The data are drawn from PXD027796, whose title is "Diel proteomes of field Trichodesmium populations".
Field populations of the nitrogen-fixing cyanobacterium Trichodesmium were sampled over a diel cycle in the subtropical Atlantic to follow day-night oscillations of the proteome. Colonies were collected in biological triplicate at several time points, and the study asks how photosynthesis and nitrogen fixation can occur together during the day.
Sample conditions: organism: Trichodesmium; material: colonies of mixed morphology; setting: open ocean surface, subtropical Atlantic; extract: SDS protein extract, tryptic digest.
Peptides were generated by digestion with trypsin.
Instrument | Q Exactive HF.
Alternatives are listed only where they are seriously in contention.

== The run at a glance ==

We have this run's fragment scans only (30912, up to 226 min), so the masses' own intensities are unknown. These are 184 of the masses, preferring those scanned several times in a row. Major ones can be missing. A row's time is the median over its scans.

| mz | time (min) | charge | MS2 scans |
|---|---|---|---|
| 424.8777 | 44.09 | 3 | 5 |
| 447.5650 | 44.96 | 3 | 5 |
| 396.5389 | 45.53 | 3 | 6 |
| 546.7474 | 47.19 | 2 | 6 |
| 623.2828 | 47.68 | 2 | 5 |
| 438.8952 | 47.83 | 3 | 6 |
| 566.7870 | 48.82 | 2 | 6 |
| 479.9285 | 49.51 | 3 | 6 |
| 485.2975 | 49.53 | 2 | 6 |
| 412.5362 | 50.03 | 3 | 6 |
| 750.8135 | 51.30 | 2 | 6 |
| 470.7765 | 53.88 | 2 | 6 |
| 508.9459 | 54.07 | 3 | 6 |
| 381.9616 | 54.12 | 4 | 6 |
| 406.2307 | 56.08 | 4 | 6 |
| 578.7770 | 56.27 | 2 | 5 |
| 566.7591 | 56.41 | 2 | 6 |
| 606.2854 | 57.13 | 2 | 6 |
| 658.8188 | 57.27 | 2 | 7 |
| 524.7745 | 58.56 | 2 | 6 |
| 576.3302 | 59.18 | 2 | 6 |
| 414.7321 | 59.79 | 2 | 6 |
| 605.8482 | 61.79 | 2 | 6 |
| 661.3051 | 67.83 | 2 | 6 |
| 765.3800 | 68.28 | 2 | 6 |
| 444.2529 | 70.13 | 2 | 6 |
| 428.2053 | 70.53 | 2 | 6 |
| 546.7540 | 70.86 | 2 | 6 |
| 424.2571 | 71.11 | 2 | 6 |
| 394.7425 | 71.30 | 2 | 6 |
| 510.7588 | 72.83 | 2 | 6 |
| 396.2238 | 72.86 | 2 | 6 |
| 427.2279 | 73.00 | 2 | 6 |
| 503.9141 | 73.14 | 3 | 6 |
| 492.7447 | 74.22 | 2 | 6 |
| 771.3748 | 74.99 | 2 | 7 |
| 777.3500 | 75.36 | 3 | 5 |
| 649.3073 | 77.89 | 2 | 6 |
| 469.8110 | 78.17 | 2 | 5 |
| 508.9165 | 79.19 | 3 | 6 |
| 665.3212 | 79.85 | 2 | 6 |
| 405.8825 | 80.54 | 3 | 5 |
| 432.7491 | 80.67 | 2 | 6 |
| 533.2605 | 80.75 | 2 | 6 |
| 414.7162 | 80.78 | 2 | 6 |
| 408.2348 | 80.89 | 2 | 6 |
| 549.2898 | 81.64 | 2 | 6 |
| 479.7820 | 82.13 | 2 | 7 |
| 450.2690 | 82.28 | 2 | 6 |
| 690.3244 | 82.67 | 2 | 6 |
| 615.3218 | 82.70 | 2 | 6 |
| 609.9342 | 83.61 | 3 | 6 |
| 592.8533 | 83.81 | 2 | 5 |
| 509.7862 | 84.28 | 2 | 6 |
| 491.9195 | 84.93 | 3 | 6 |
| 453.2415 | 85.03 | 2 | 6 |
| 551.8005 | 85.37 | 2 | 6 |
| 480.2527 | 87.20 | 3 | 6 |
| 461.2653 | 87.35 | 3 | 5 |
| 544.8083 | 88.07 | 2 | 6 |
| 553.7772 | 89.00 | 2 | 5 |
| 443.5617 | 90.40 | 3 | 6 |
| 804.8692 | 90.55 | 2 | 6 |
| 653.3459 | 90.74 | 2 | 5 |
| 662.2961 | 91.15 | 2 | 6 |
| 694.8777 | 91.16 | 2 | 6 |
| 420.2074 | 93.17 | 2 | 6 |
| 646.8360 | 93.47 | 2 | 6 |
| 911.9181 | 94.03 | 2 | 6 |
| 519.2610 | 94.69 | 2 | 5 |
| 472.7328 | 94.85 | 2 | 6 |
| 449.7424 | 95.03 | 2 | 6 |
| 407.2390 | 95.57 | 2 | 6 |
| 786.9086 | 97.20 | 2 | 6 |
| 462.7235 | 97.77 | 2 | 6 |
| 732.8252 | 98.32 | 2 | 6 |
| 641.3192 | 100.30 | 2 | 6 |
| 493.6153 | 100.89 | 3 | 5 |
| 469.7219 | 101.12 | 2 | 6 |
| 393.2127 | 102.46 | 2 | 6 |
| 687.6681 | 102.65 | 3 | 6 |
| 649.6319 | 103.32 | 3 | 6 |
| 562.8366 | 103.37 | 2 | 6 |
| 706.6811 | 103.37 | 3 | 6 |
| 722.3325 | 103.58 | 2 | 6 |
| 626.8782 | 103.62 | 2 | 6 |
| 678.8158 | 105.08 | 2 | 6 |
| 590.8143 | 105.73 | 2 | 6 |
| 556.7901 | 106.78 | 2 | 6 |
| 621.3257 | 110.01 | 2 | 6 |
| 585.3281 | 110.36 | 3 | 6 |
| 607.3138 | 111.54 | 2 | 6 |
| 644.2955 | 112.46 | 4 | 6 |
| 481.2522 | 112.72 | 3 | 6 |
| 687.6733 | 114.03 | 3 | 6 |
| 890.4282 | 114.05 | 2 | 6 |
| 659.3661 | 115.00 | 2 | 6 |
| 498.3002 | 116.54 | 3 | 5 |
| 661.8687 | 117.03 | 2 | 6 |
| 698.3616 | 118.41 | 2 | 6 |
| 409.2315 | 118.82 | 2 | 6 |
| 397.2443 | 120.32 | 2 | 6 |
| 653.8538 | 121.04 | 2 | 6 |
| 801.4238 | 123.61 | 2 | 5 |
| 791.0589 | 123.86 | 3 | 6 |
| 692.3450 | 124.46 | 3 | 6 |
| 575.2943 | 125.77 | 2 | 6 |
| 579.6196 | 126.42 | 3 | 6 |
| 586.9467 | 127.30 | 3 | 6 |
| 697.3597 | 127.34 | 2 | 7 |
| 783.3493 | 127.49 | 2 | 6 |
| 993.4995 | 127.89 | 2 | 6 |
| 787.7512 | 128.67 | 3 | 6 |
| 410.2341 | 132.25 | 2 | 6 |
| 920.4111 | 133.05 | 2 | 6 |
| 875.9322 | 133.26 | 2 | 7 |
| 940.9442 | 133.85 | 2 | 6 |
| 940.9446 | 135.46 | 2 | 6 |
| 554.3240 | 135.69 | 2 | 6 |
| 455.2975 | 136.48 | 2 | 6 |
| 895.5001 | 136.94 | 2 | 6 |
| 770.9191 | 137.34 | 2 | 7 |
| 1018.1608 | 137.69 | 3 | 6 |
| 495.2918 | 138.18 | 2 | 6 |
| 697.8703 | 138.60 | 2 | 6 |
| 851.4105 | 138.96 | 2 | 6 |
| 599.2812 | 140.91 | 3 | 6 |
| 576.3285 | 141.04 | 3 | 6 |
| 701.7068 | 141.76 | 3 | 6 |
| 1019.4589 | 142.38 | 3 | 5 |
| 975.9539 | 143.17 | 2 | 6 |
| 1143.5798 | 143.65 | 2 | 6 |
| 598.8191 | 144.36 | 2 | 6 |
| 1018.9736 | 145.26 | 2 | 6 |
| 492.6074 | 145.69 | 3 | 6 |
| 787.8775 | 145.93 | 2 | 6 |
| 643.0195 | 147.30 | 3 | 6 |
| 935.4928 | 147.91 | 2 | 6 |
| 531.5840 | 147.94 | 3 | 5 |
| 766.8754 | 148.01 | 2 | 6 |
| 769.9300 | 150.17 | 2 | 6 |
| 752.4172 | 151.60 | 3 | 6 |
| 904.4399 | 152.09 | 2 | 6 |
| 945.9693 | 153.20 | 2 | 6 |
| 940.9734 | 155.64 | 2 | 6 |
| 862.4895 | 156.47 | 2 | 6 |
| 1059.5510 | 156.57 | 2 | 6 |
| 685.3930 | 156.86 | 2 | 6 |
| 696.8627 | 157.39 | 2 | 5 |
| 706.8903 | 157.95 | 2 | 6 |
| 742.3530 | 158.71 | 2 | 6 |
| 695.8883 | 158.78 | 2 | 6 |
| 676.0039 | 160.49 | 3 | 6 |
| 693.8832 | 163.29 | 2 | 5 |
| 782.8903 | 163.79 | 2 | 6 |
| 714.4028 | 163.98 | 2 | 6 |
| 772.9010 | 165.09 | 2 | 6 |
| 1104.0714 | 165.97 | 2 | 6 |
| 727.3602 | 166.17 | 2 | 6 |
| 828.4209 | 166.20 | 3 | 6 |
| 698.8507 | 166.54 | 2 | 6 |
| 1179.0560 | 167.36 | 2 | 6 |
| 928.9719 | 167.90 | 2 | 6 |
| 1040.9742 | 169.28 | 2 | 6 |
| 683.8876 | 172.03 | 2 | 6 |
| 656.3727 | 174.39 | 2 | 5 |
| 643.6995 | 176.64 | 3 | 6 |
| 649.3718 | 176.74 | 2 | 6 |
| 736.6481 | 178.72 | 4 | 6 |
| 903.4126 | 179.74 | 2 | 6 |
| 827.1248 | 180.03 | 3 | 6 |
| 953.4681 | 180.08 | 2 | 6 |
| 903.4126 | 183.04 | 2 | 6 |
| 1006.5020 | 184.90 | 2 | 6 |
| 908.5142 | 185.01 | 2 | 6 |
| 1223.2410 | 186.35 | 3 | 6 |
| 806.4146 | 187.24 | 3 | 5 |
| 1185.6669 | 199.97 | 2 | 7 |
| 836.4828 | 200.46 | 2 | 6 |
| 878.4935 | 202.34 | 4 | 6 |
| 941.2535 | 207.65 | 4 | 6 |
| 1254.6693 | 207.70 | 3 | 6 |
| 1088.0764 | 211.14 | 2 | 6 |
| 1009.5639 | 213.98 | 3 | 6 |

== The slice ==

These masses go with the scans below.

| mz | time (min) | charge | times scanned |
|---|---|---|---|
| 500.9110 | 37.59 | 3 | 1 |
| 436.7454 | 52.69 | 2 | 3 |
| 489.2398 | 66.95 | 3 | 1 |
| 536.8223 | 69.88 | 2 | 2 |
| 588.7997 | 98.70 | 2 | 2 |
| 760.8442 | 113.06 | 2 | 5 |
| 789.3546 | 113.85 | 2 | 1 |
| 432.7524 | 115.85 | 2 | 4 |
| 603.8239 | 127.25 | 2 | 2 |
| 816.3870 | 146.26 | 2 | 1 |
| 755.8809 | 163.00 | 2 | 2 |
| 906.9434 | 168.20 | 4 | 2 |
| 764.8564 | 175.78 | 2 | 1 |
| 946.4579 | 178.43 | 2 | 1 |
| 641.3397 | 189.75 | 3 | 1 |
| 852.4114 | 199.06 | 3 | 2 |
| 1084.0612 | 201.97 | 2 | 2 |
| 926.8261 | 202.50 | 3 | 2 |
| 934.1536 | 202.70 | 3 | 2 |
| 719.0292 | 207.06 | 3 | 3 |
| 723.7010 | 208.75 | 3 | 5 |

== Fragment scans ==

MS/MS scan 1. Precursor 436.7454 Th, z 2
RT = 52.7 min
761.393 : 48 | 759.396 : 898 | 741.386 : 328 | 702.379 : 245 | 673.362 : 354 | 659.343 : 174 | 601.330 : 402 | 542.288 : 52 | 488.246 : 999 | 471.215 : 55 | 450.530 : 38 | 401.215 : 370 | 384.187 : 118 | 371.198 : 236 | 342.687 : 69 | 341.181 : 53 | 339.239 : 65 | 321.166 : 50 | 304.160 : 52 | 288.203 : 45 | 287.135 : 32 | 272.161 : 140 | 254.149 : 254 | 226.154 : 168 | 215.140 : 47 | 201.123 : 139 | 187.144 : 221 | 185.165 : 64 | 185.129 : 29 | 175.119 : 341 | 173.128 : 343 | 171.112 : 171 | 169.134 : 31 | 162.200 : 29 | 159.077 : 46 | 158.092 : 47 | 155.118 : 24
Peak annotations: {"y(1)": 175.119, "y(2)": 304.160, "y(3)": 401.215, "y(4)": 488.246, "y(5)": 601.330, "y(6)": 702.379, "y(7)": 759.396, "b(2)": 171.112, "b(3)": 272.161, "y(1)-17": 158.092, "y(2)-17": 287.135, "y(3)-17": 384.187, "y(4)-17": 471.215, "y(6)-18^2": 342.687, "y(7)-18": 741.386, "y(7)-18^2": 371.198, "b(3)-18": 254.149, "int GT": 159.077, "int LS-28": 173.128, "int TL-28": 187.144, "int LS": 201.123, "int TL": 215.140}
Match: IGTLSPER, 0.99

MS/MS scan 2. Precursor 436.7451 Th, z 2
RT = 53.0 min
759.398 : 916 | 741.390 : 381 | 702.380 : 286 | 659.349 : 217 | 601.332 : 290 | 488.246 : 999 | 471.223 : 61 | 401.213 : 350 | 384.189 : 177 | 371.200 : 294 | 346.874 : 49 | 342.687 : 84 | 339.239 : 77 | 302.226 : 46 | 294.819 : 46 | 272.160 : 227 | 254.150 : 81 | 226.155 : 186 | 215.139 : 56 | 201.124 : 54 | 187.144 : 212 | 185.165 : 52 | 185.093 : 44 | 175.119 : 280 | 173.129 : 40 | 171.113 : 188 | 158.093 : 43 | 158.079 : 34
The same precursor as scan 1 and at about the same time. Shared peaks include scan 1's b(2), b(3), y(1), y(3), y(4), y(5), y(6) and y(7).
Peak annotations: {"y(1)": 175.119, "y(3)": 401.213, "y(4)": 488.246, "y(5)": 601.332, "y(6)": 702.380, "y(7)": 759.398, "b(2)": 171.113, "b(3)": 272.160, "y(1)-17": 158.093, "y(3)-17": 384.189, "y(4)-17": 471.223, "y(6)-18^2": 342.687, "y(7)-18": 741.390, "y(7)-18^2": 371.200, "b(3)-18": 254.150, "int LS-28": 173.129, "int SP": 185.093, "int TL-28": 187.144, "int LS": 201.124, "int TL": 215.139}
Match: IGTLSPER, 0.99

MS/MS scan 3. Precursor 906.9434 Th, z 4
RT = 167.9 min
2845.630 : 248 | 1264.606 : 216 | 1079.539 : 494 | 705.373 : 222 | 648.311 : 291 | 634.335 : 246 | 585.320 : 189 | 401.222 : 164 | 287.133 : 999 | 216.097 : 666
Peak annotations: {"y(6)": 634.335, "y(7)": 705.373, "y(10)": 1079.539, "y(12)": 1264.606, "b(2)": 216.097, "b(3)": 287.133}
Match: SQALIDGAATAVYNKFPYTTTM(+15.99)QGPNYASTEIGK, 0.60

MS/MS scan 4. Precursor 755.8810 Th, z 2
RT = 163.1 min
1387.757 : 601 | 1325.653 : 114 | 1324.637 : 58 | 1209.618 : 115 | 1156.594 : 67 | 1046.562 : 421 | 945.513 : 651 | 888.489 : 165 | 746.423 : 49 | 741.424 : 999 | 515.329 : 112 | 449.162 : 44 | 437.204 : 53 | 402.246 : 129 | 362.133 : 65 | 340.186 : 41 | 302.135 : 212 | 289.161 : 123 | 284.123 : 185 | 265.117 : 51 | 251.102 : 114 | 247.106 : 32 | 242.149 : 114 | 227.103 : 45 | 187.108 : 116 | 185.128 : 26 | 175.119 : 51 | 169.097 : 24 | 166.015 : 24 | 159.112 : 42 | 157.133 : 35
Peak annotations: {"y(1)": 175.119, "y(3)": 289.161, "y(4)": 402.246, "y(5)": 515.329, "y(7)": 741.424, "y(8)": 888.489, "y(9)": 945.513, "y(10)": 1046.562, "y(11)": 1209.618, "y(12)": 1324.637, "b(2)": 187.108, "b(3)": 302.135, "b(2)-18": 169.097, "b(3)-18": 284.123, "a(2)": 159.112, "int PE": 227.103, "int YT-18": 247.106, "int YT": 265.117, "int PEI": 340.186}
Match: VSDYTGFPEILGGR, 0.99

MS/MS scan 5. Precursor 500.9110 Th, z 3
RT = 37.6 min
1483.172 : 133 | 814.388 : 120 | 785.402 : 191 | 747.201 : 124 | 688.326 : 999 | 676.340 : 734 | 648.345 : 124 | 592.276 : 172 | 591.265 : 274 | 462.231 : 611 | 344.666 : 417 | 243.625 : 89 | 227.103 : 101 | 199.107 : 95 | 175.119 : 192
Peak annotations: {"y(1)": 175.119, "y(4)": 462.231, "y(6)": 688.326, "y(6)^2": 344.666, "b(5)": 676.340, "a(5)": 648.345, "int PE-28": 199.107, "int PE": 227.103}
Match: RLEYNHPETGER, 0.90

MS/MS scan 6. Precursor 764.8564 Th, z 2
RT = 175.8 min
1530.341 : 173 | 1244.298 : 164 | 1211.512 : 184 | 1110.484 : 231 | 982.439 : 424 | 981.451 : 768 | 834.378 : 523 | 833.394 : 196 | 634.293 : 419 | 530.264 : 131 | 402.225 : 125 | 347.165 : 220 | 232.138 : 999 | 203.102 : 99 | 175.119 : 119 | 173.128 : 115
Peak annotations: {"y(1)": 175.119, "y(2)": 232.138, "y(3)": 347.165, "y(5)": 634.293, "y(7)": 834.378, "y(8)": 981.451, "y(9)": 1110.484, "y(10)": 1211.512, "b(5)-18": 530.264}
Match: LGFTEFAETWN(+0.98)GR, 0.99

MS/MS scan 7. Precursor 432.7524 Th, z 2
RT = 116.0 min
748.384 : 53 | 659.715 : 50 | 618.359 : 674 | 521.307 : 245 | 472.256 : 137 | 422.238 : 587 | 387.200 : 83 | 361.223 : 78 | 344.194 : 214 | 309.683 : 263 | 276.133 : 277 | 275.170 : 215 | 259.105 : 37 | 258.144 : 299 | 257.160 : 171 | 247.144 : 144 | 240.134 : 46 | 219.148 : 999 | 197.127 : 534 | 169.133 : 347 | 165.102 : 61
Peak annotations: {"y(2)": 275.170, "y(3)": 422.238, "y(4)": 521.307, "y(5)": 618.359, "y(5)^2": 309.683, "b(2)": 247.144, "b(3)": 344.194, "y(2)-18": 257.160, "y(2)-17": 258.144, "a(2)": 219.148, "int PV-28": 169.133, "int PV": 197.127, "int FQ": 276.133, "int PVFQ": 472.256}
Match: VFPVFQK, 0.70

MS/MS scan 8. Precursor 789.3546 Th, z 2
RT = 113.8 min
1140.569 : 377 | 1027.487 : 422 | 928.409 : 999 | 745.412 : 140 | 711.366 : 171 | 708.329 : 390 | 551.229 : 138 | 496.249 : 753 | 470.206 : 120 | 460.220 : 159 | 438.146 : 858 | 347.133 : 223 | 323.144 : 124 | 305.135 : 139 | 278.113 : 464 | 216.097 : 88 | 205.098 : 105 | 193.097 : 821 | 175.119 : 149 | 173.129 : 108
Peak annotations: {"y(1)": 175.119, "y(4)": 496.249, "y(6)": 708.329, "y(8)": 928.409, "y(9)": 1027.487, "y(10)": 1140.569, "b(2)": 278.113, "b(3)": 438.146, "b(4)": 551.229, "a(1)": 193.097}
Match: (+57.02)-YGC(+57.02)IVGYPDGTYR, 0.70

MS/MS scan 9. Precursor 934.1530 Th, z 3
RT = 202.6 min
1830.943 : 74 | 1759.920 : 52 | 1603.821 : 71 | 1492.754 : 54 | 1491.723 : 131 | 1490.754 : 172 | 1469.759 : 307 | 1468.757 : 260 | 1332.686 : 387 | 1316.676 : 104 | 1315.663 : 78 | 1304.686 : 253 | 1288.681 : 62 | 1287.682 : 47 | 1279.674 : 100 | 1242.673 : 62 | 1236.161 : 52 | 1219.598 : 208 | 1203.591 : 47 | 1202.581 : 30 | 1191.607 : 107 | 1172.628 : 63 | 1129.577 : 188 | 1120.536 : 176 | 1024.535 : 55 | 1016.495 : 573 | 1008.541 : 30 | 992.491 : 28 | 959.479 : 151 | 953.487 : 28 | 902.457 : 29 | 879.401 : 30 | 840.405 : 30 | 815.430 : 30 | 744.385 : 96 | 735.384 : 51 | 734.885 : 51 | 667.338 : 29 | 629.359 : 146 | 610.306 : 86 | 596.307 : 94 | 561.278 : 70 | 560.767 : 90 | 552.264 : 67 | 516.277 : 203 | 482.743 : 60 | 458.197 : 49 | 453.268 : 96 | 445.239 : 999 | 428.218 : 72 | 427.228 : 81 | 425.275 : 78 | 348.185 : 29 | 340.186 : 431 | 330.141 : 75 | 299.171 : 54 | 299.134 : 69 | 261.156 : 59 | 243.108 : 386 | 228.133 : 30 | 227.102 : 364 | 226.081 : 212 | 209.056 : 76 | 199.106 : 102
Peak annotations: -
Match: not identified

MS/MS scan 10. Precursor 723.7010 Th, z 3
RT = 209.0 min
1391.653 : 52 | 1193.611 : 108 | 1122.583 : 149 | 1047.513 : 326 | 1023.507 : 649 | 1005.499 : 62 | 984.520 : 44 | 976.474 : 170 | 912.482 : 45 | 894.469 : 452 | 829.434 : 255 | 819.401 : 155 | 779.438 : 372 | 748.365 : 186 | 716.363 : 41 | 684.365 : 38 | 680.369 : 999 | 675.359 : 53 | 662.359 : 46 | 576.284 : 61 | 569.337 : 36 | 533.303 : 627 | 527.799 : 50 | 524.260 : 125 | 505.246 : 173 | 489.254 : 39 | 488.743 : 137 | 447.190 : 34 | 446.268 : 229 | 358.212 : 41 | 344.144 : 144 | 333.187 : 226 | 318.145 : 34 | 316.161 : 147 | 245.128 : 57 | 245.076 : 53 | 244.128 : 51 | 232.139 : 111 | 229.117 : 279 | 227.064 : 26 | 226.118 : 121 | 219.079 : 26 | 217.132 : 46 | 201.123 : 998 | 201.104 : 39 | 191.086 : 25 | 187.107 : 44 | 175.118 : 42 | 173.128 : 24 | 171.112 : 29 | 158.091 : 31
Peak annotations: -
Match: no peptide assigned

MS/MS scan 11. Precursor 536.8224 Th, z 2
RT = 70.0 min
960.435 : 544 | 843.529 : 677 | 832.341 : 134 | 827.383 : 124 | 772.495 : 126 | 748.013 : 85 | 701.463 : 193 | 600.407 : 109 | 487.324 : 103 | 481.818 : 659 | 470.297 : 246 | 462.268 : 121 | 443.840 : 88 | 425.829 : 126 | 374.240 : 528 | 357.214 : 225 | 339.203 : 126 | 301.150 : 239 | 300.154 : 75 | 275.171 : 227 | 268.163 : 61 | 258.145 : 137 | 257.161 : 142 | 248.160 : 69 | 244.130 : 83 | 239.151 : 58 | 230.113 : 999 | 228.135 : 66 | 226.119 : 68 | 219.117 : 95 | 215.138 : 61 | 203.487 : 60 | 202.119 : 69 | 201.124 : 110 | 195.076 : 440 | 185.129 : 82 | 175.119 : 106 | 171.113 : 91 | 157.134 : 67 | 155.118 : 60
Peak annotations: {"y(2)": 275.171, "y(3)": 374.240, "y(4)": 487.324, "y(5)": 600.407, "y(7)": 772.495, "y(8)": 843.529, "b(2)": 230.113, "b(3)": 301.150, "y(2)-18": 257.161, "y(2)-17": 258.145, "y(3)-17": 357.214, "y(4)-17": 470.297, "a(2)": 202.119, "int TL": 215.138, "int AAT-18": 226.119, "int VQ": 228.135, "int AAT": 244.130}
Match: TQAATLIVQK, 0.99

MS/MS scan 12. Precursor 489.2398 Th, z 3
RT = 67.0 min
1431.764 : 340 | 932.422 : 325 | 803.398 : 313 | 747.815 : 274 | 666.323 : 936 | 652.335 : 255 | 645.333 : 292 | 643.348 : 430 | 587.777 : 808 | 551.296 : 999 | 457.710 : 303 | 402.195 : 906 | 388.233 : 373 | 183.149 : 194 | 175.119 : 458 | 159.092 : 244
Peak annotations: {"y(1)": 175.119, "y(3)": 388.233, "y(4)": 551.296, "y(5)": 666.323, "y(6)^2": 402.195, "y(7)": 932.422, "y(9)^2": 587.777, "y(7)-18^2": 457.710, "b(5)-18": 645.333}
Match: YKIEEHDYNVR, 0.99

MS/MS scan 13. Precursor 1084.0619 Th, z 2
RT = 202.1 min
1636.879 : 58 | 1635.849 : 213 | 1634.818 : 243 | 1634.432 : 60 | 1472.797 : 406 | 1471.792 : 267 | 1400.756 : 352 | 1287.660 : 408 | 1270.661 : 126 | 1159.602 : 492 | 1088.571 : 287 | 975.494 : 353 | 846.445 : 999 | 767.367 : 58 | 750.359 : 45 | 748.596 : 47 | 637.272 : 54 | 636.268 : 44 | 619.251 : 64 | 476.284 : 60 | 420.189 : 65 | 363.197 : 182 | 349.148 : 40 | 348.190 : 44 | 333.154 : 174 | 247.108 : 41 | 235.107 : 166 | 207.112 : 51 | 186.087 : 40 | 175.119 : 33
Peak annotations: {"y(1)": 175.119, "y(3)": 363.197, "y(4)": 476.284, "y(7)": 846.445, "y(8)": 975.494, "y(9)": 1088.571, "y(10)": 1159.602, "y(11)": 1287.660, "y(12)": 1400.756, "y(13)": 1471.792, "b(3)": 348.190, "b(7)": 767.367, "y(11)-17": 1270.661, "b(7)-17": 750.359, "int GQ": 186.087, "int SF-28": 207.112, "int SF": 235.107, "int FGQ": 333.154, "int GQY": 349.148, "int SFGQ": 420.189, "y(13) isotope": 1472.797}
Match: ISFGQYALQALEPSWITSR, 0.99

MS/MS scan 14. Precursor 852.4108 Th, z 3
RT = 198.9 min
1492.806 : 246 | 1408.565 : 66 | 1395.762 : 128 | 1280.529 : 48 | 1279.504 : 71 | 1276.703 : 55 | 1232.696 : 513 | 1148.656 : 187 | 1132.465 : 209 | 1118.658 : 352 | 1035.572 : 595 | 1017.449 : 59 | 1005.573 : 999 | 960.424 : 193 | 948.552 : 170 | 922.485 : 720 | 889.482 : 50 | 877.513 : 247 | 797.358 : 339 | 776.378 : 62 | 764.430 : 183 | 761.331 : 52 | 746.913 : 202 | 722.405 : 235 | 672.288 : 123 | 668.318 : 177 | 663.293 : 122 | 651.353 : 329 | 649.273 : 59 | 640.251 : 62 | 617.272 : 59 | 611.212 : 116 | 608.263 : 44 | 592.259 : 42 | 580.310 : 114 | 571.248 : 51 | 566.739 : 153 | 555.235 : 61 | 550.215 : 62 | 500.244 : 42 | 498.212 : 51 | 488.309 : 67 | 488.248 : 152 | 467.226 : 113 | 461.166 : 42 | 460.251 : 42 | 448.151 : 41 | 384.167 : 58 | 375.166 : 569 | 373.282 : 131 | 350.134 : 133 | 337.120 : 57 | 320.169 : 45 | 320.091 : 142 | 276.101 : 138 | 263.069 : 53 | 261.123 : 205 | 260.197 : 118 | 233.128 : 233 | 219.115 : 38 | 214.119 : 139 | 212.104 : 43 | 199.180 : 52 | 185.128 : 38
Peak annotations: {"y(2)": 260.197, "y(3)": 373.282, "y(4)": 488.309, "y(6)": 722.405, "y(8)": 922.485, "y(9)": 1035.572, "y(10)": 1148.656, "y(11)": 1276.703, "b(3)": 384.167, "b(4)": 498.212, "b(5)": 555.235, "b(6)": 668.318, "b(7)": 797.358, "b(8)": 960.424, "b(9)": 1017.449, "b(10)": 1132.465, "b(10)^2": 566.739, "b(11)": 1279.504, "b(11)^2": 640.251, "b(3)-64": 320.169, "a(2)": 219.115, "int GDM(+15.99)": 320.091, "int EYG": 350.134, "int GDM(+15.99)Q": 448.151}
Match: M(+15.99)VHNGIEYGDM(+15.99)QLIAEAYDLLK, 0.95; M(+15.99)VHNGIEYGDM(+15.99)QLIAEAYDILK, 0.05
I/L variants: identical fragment masses.

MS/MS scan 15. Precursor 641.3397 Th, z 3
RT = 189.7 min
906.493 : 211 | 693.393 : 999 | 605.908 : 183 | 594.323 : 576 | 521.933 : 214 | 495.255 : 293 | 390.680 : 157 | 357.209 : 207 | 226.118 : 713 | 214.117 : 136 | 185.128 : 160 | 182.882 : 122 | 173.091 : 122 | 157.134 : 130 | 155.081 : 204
Peak annotations: {"y(4)": 495.255, "y(5)": 594.323, "y(6)": 693.393, "y(8)": 906.493, "b(2)": 173.091, "b(4)": 357.209, "b(2)-18": 155.081, "b(3)-18": 226.118, "int AL-28": 157.134, "int AL": 185.128, "int NV": 214.117}
Match: ATALALAM(+15.99)EGANVVVNYAK, 0.90

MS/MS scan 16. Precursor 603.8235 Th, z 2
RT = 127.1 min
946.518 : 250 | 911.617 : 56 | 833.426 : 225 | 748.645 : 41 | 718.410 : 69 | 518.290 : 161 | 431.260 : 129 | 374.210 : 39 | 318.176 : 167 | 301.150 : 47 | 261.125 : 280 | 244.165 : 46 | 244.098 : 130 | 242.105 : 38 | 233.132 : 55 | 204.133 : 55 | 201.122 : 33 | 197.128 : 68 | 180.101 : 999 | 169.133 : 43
Peak annotations: {"y(2)": 204.133, "y(3)": 318.176, "y(4)": 431.260, "y(5)": 518.290, "y(7)": 718.410, "y(8)": 833.426, "y(9)": 946.518, "b(2)": 261.125, "b(3)": 374.210, "y(3)-17": 301.150, "b(2)-64": 197.128, "a(2)": 233.132, "int SI": 201.122}
Match: LM(+15.99)IDSISLNGK, 0.50; LM(+15.99)IDSISINGK, 0.50
I/L variants: identical fragment masses.

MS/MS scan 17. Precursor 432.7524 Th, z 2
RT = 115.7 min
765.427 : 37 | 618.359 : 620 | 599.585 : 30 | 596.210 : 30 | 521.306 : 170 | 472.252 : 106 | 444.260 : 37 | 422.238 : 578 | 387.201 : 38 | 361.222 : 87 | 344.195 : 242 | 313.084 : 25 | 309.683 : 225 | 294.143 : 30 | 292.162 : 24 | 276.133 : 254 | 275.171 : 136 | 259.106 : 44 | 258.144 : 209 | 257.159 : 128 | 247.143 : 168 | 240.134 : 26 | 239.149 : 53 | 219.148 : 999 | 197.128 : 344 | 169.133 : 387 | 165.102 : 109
Peak annotations: {"y(2)": 275.171, "y(3)": 422.238, "y(4)": 521.306, "y(5)": 618.359, "y(5)^2": 309.683, "y(6)": 765.427, "b(2)": 247.143, "b(3)": 344.195, "y(2)-18": 257.159, "y(2)-17": 258.144, "a(2)": 219.148, "int PV-28": 169.133, "int PV": 197.128, "int FQ": 276.133, "int PVFQ": 472.252}
Match: VFPVFQK, 0.90

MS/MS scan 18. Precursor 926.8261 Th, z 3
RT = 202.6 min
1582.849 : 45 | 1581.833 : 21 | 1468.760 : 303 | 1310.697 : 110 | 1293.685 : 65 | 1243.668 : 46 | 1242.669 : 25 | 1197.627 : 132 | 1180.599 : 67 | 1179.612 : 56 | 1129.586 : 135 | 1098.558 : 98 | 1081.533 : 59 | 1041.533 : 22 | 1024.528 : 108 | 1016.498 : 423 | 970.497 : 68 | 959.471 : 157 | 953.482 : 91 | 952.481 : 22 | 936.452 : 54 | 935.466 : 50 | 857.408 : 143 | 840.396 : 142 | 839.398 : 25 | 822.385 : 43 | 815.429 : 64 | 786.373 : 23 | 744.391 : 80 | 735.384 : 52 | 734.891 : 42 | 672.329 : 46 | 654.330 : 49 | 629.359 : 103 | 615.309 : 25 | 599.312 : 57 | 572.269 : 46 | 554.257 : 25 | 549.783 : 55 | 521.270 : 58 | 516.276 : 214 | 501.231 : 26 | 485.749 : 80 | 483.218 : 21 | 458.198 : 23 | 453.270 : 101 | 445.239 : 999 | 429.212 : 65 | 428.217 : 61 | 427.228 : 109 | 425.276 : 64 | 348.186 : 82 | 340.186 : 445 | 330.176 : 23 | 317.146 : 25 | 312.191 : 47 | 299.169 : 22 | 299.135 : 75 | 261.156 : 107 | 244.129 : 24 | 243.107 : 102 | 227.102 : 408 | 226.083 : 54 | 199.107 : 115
Peak annotations: {"y(2)": 261.156, "y(3)": 348.186, "y(4)": 445.239, "y(5)": 516.276, "y(6)": 629.359, "y(7)": 744.391, "y(8)": 815.429, "y(10)": 959.471, "y(11)": 1016.498, "y(12)": 1129.586, "y(13)": 1242.669, "y(15)": 1468.760, "y(15)^2": 734.891, "y(16)": 1581.833, "b(2)": 243.107, "b(5)": 458.198, "b(7)": 672.329, "b(8)": 786.373, "b(9)": 857.408, "b(10)": 970.497, "b(11)": 1041.533, "b(12)": 1098.558, "b(13)": 1197.627, "b(14)": 1310.697, "y(2)-17": 244.129, "y(3)-18": 330.176, "y(4)-18": 427.228, "y(4)-17": 428.217, "b(2)-17": 226.083, "b(7)-18": 654.330, "b(9)-18": 839.398, "b(9)-17": 840.396, "b(10)-18": 952.481, "b(10)-17": 953.482, "b(12)-17": 1081.533, "b(13)-18": 1179.612, "b(13)-17": 1180.599, "b(14)-17": 1293.685, "int PE-28": 199.107, "int PE": 227.102, "int PSN": 299.135, "int LNA": 299.169, "int SGAT": 317.146, "int LPE": 340.186, "int LPEL": 453.270}
Match: NQSGATLNAIAGVLPELIGGSADLAPSNK, 0.99

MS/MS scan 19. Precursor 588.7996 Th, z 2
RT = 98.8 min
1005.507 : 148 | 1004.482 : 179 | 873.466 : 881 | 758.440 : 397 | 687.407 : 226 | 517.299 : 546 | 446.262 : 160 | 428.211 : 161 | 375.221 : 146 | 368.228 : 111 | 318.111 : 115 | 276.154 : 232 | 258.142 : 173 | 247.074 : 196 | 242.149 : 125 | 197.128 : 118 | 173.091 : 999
Peak annotations: {"y(2)": 276.154, "y(3)": 375.221, "y(4)": 446.262, "y(5)": 517.299, "y(7)": 687.407, "y(8)": 758.440, "y(9)": 873.466, "b(2)": 173.091, "y(2)-18": 258.142, "int AGI": 242.149, "int MD": 247.074, "int AMD": 318.111}
Match: TAMDAGIAAVEK, 0.99

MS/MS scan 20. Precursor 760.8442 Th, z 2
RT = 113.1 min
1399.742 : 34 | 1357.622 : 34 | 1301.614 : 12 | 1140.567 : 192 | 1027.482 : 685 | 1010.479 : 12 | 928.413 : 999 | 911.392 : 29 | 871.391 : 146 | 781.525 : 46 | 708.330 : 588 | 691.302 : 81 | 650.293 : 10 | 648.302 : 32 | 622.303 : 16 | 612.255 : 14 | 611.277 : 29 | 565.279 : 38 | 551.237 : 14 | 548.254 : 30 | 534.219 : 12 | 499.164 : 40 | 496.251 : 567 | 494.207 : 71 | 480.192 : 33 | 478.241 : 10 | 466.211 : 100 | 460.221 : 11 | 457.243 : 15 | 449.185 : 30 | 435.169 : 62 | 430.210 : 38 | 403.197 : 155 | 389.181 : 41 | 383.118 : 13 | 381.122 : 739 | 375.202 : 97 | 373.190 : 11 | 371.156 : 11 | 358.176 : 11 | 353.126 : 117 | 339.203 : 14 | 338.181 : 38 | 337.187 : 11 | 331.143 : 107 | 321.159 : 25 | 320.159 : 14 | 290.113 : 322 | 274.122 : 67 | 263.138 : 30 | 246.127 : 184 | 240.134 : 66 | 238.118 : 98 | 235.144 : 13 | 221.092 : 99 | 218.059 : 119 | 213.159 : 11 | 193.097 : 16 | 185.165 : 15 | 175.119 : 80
Peak annotations: {"y(1)": 175.119, "y(2)": 338.181, "y(4)": 496.251, "y(5)": 611.277, "y(6)": 708.330, "y(7)": 871.391, "y(8)": 928.413, "y(9)": 1027.482, "y(10)": 1140.567, "y(12)": 1357.622, "b(2)": 221.092, "b(3)": 381.122, "b(4)": 494.207, "b(6)": 650.293, "y(2)-17": 321.159, "y(4)-18": 478.241, "y(6)-17": 691.302, "y(8)-17": 911.392, "a(2)": 193.097, "a(3)": 353.126, "a(4)": 466.211, "a(6)": 622.303, "int IV-28": 185.165, "int IV": 213.159, "int GC(+57.02)": 218.059, "int C(+57.02)I-28": 246.127, "int C(+57.02)I": 274.122, "int VGY": 320.159, "int GC(+57.02)I": 331.143, "int PDGT": 371.156, "int C(+57.02)IV": 373.190, "int GC(+57.02)IV": 430.210, "int PDGTY": 534.219}
Match: YGC(+57.02)IVGYPDGTYR, 0.99

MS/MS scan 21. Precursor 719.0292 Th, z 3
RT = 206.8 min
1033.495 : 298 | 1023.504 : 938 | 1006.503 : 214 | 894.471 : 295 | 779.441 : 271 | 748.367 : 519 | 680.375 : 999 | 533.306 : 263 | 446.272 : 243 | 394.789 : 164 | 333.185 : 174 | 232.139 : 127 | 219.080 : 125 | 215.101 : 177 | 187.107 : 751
Peak annotations: {"y(2)": 232.139, "y(3)": 333.185, "y(4)": 446.272, "y(5)": 533.306, "y(6)": 680.375, "y(7)": 779.441, "y(8)": 894.471, "y(9)": 1023.504, "b(2)": 215.101, "b(9)": 1033.495, "y(9)-17": 1006.503, "a(2)": 187.107, "int M(+15.99)A": 219.080}
Match: DVDKPFLM(+15.99)AVEDVFSITGR, 0.99

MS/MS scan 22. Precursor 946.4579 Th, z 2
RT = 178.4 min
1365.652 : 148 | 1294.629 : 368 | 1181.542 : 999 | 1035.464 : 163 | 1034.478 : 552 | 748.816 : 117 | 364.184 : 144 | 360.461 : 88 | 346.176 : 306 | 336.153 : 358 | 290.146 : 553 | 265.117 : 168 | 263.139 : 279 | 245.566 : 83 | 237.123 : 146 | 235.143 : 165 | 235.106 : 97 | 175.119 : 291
Peak annotations: -
Match: no reliable match

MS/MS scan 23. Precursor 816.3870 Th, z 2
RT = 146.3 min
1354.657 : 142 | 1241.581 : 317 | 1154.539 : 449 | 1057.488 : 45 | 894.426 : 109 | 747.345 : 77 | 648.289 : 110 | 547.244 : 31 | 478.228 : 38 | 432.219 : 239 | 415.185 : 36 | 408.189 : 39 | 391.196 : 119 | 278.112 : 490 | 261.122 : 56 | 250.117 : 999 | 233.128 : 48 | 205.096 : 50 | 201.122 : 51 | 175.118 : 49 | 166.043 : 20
Peak annotations: {"y(1)": 175.118, "y(3)": 432.219, "y(4)": 547.244, "y(5)": 648.289, "y(7)": 894.426, "y(8)": 1057.488, "y(9)": 1154.539, "y(10)": 1241.581, "y(11)": 1354.657, "b(2)": 278.112, "b(3)": 391.196, "b(4)": 478.228, "a(2)": 250.117, "int LS": 201.122, "int PY-28": 233.128, "int PY": 261.122, "int PYF": 408.189}
Match: (+57.02)-GYLSPYFVTDQER, 0.70

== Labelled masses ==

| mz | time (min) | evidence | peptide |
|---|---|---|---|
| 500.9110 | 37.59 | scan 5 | RLEYNHPETGER |
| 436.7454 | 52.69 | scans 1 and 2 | IGTLSPER |
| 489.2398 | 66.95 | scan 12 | YKIEEHDYNVR |
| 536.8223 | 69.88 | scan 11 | TQAATLIVQK |
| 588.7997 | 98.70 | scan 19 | TAMDAGIAAVEK |
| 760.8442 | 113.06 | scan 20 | YGC(+57.02)IVGYPDGTYR |
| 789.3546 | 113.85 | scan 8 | (+57.02)-YGC(+57.02)IVGYPDGTYR (uncertain) |
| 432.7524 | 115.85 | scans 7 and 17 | VFPVFQK |
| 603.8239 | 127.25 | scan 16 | LM(+15.99)IDSISLNGK (I or L uncertain) |
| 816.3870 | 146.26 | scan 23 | (+57.02)-GYLSPYFVTDQER (uncertain) |
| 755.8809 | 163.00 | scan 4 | VSDYTGFPEILGGR |
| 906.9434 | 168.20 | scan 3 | SQALIDGAATAVYNKFPYTTTM(+15.99)QGPNYASTEIGK (uncertain) |
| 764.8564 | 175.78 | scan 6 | LGFTEFAETWN(+0.98)GR |
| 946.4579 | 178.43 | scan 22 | no label |
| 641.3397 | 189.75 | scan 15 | ATALALAM(+15.99)EGANVVVNYAK |
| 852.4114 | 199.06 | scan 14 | M(+15.99)VHNGIEYGDM(+15.99)QLIAEAYDLLK |
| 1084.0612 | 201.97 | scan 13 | ISFGQYALQALEPSWITSR |
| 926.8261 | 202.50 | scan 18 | NQSGATLNAIAGVLPELIGGSADLAPSNK |
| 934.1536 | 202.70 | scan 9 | no label |
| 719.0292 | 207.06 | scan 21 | DVDKPFLM(+15.99)AVEDVFSITGR |
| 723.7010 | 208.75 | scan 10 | no label |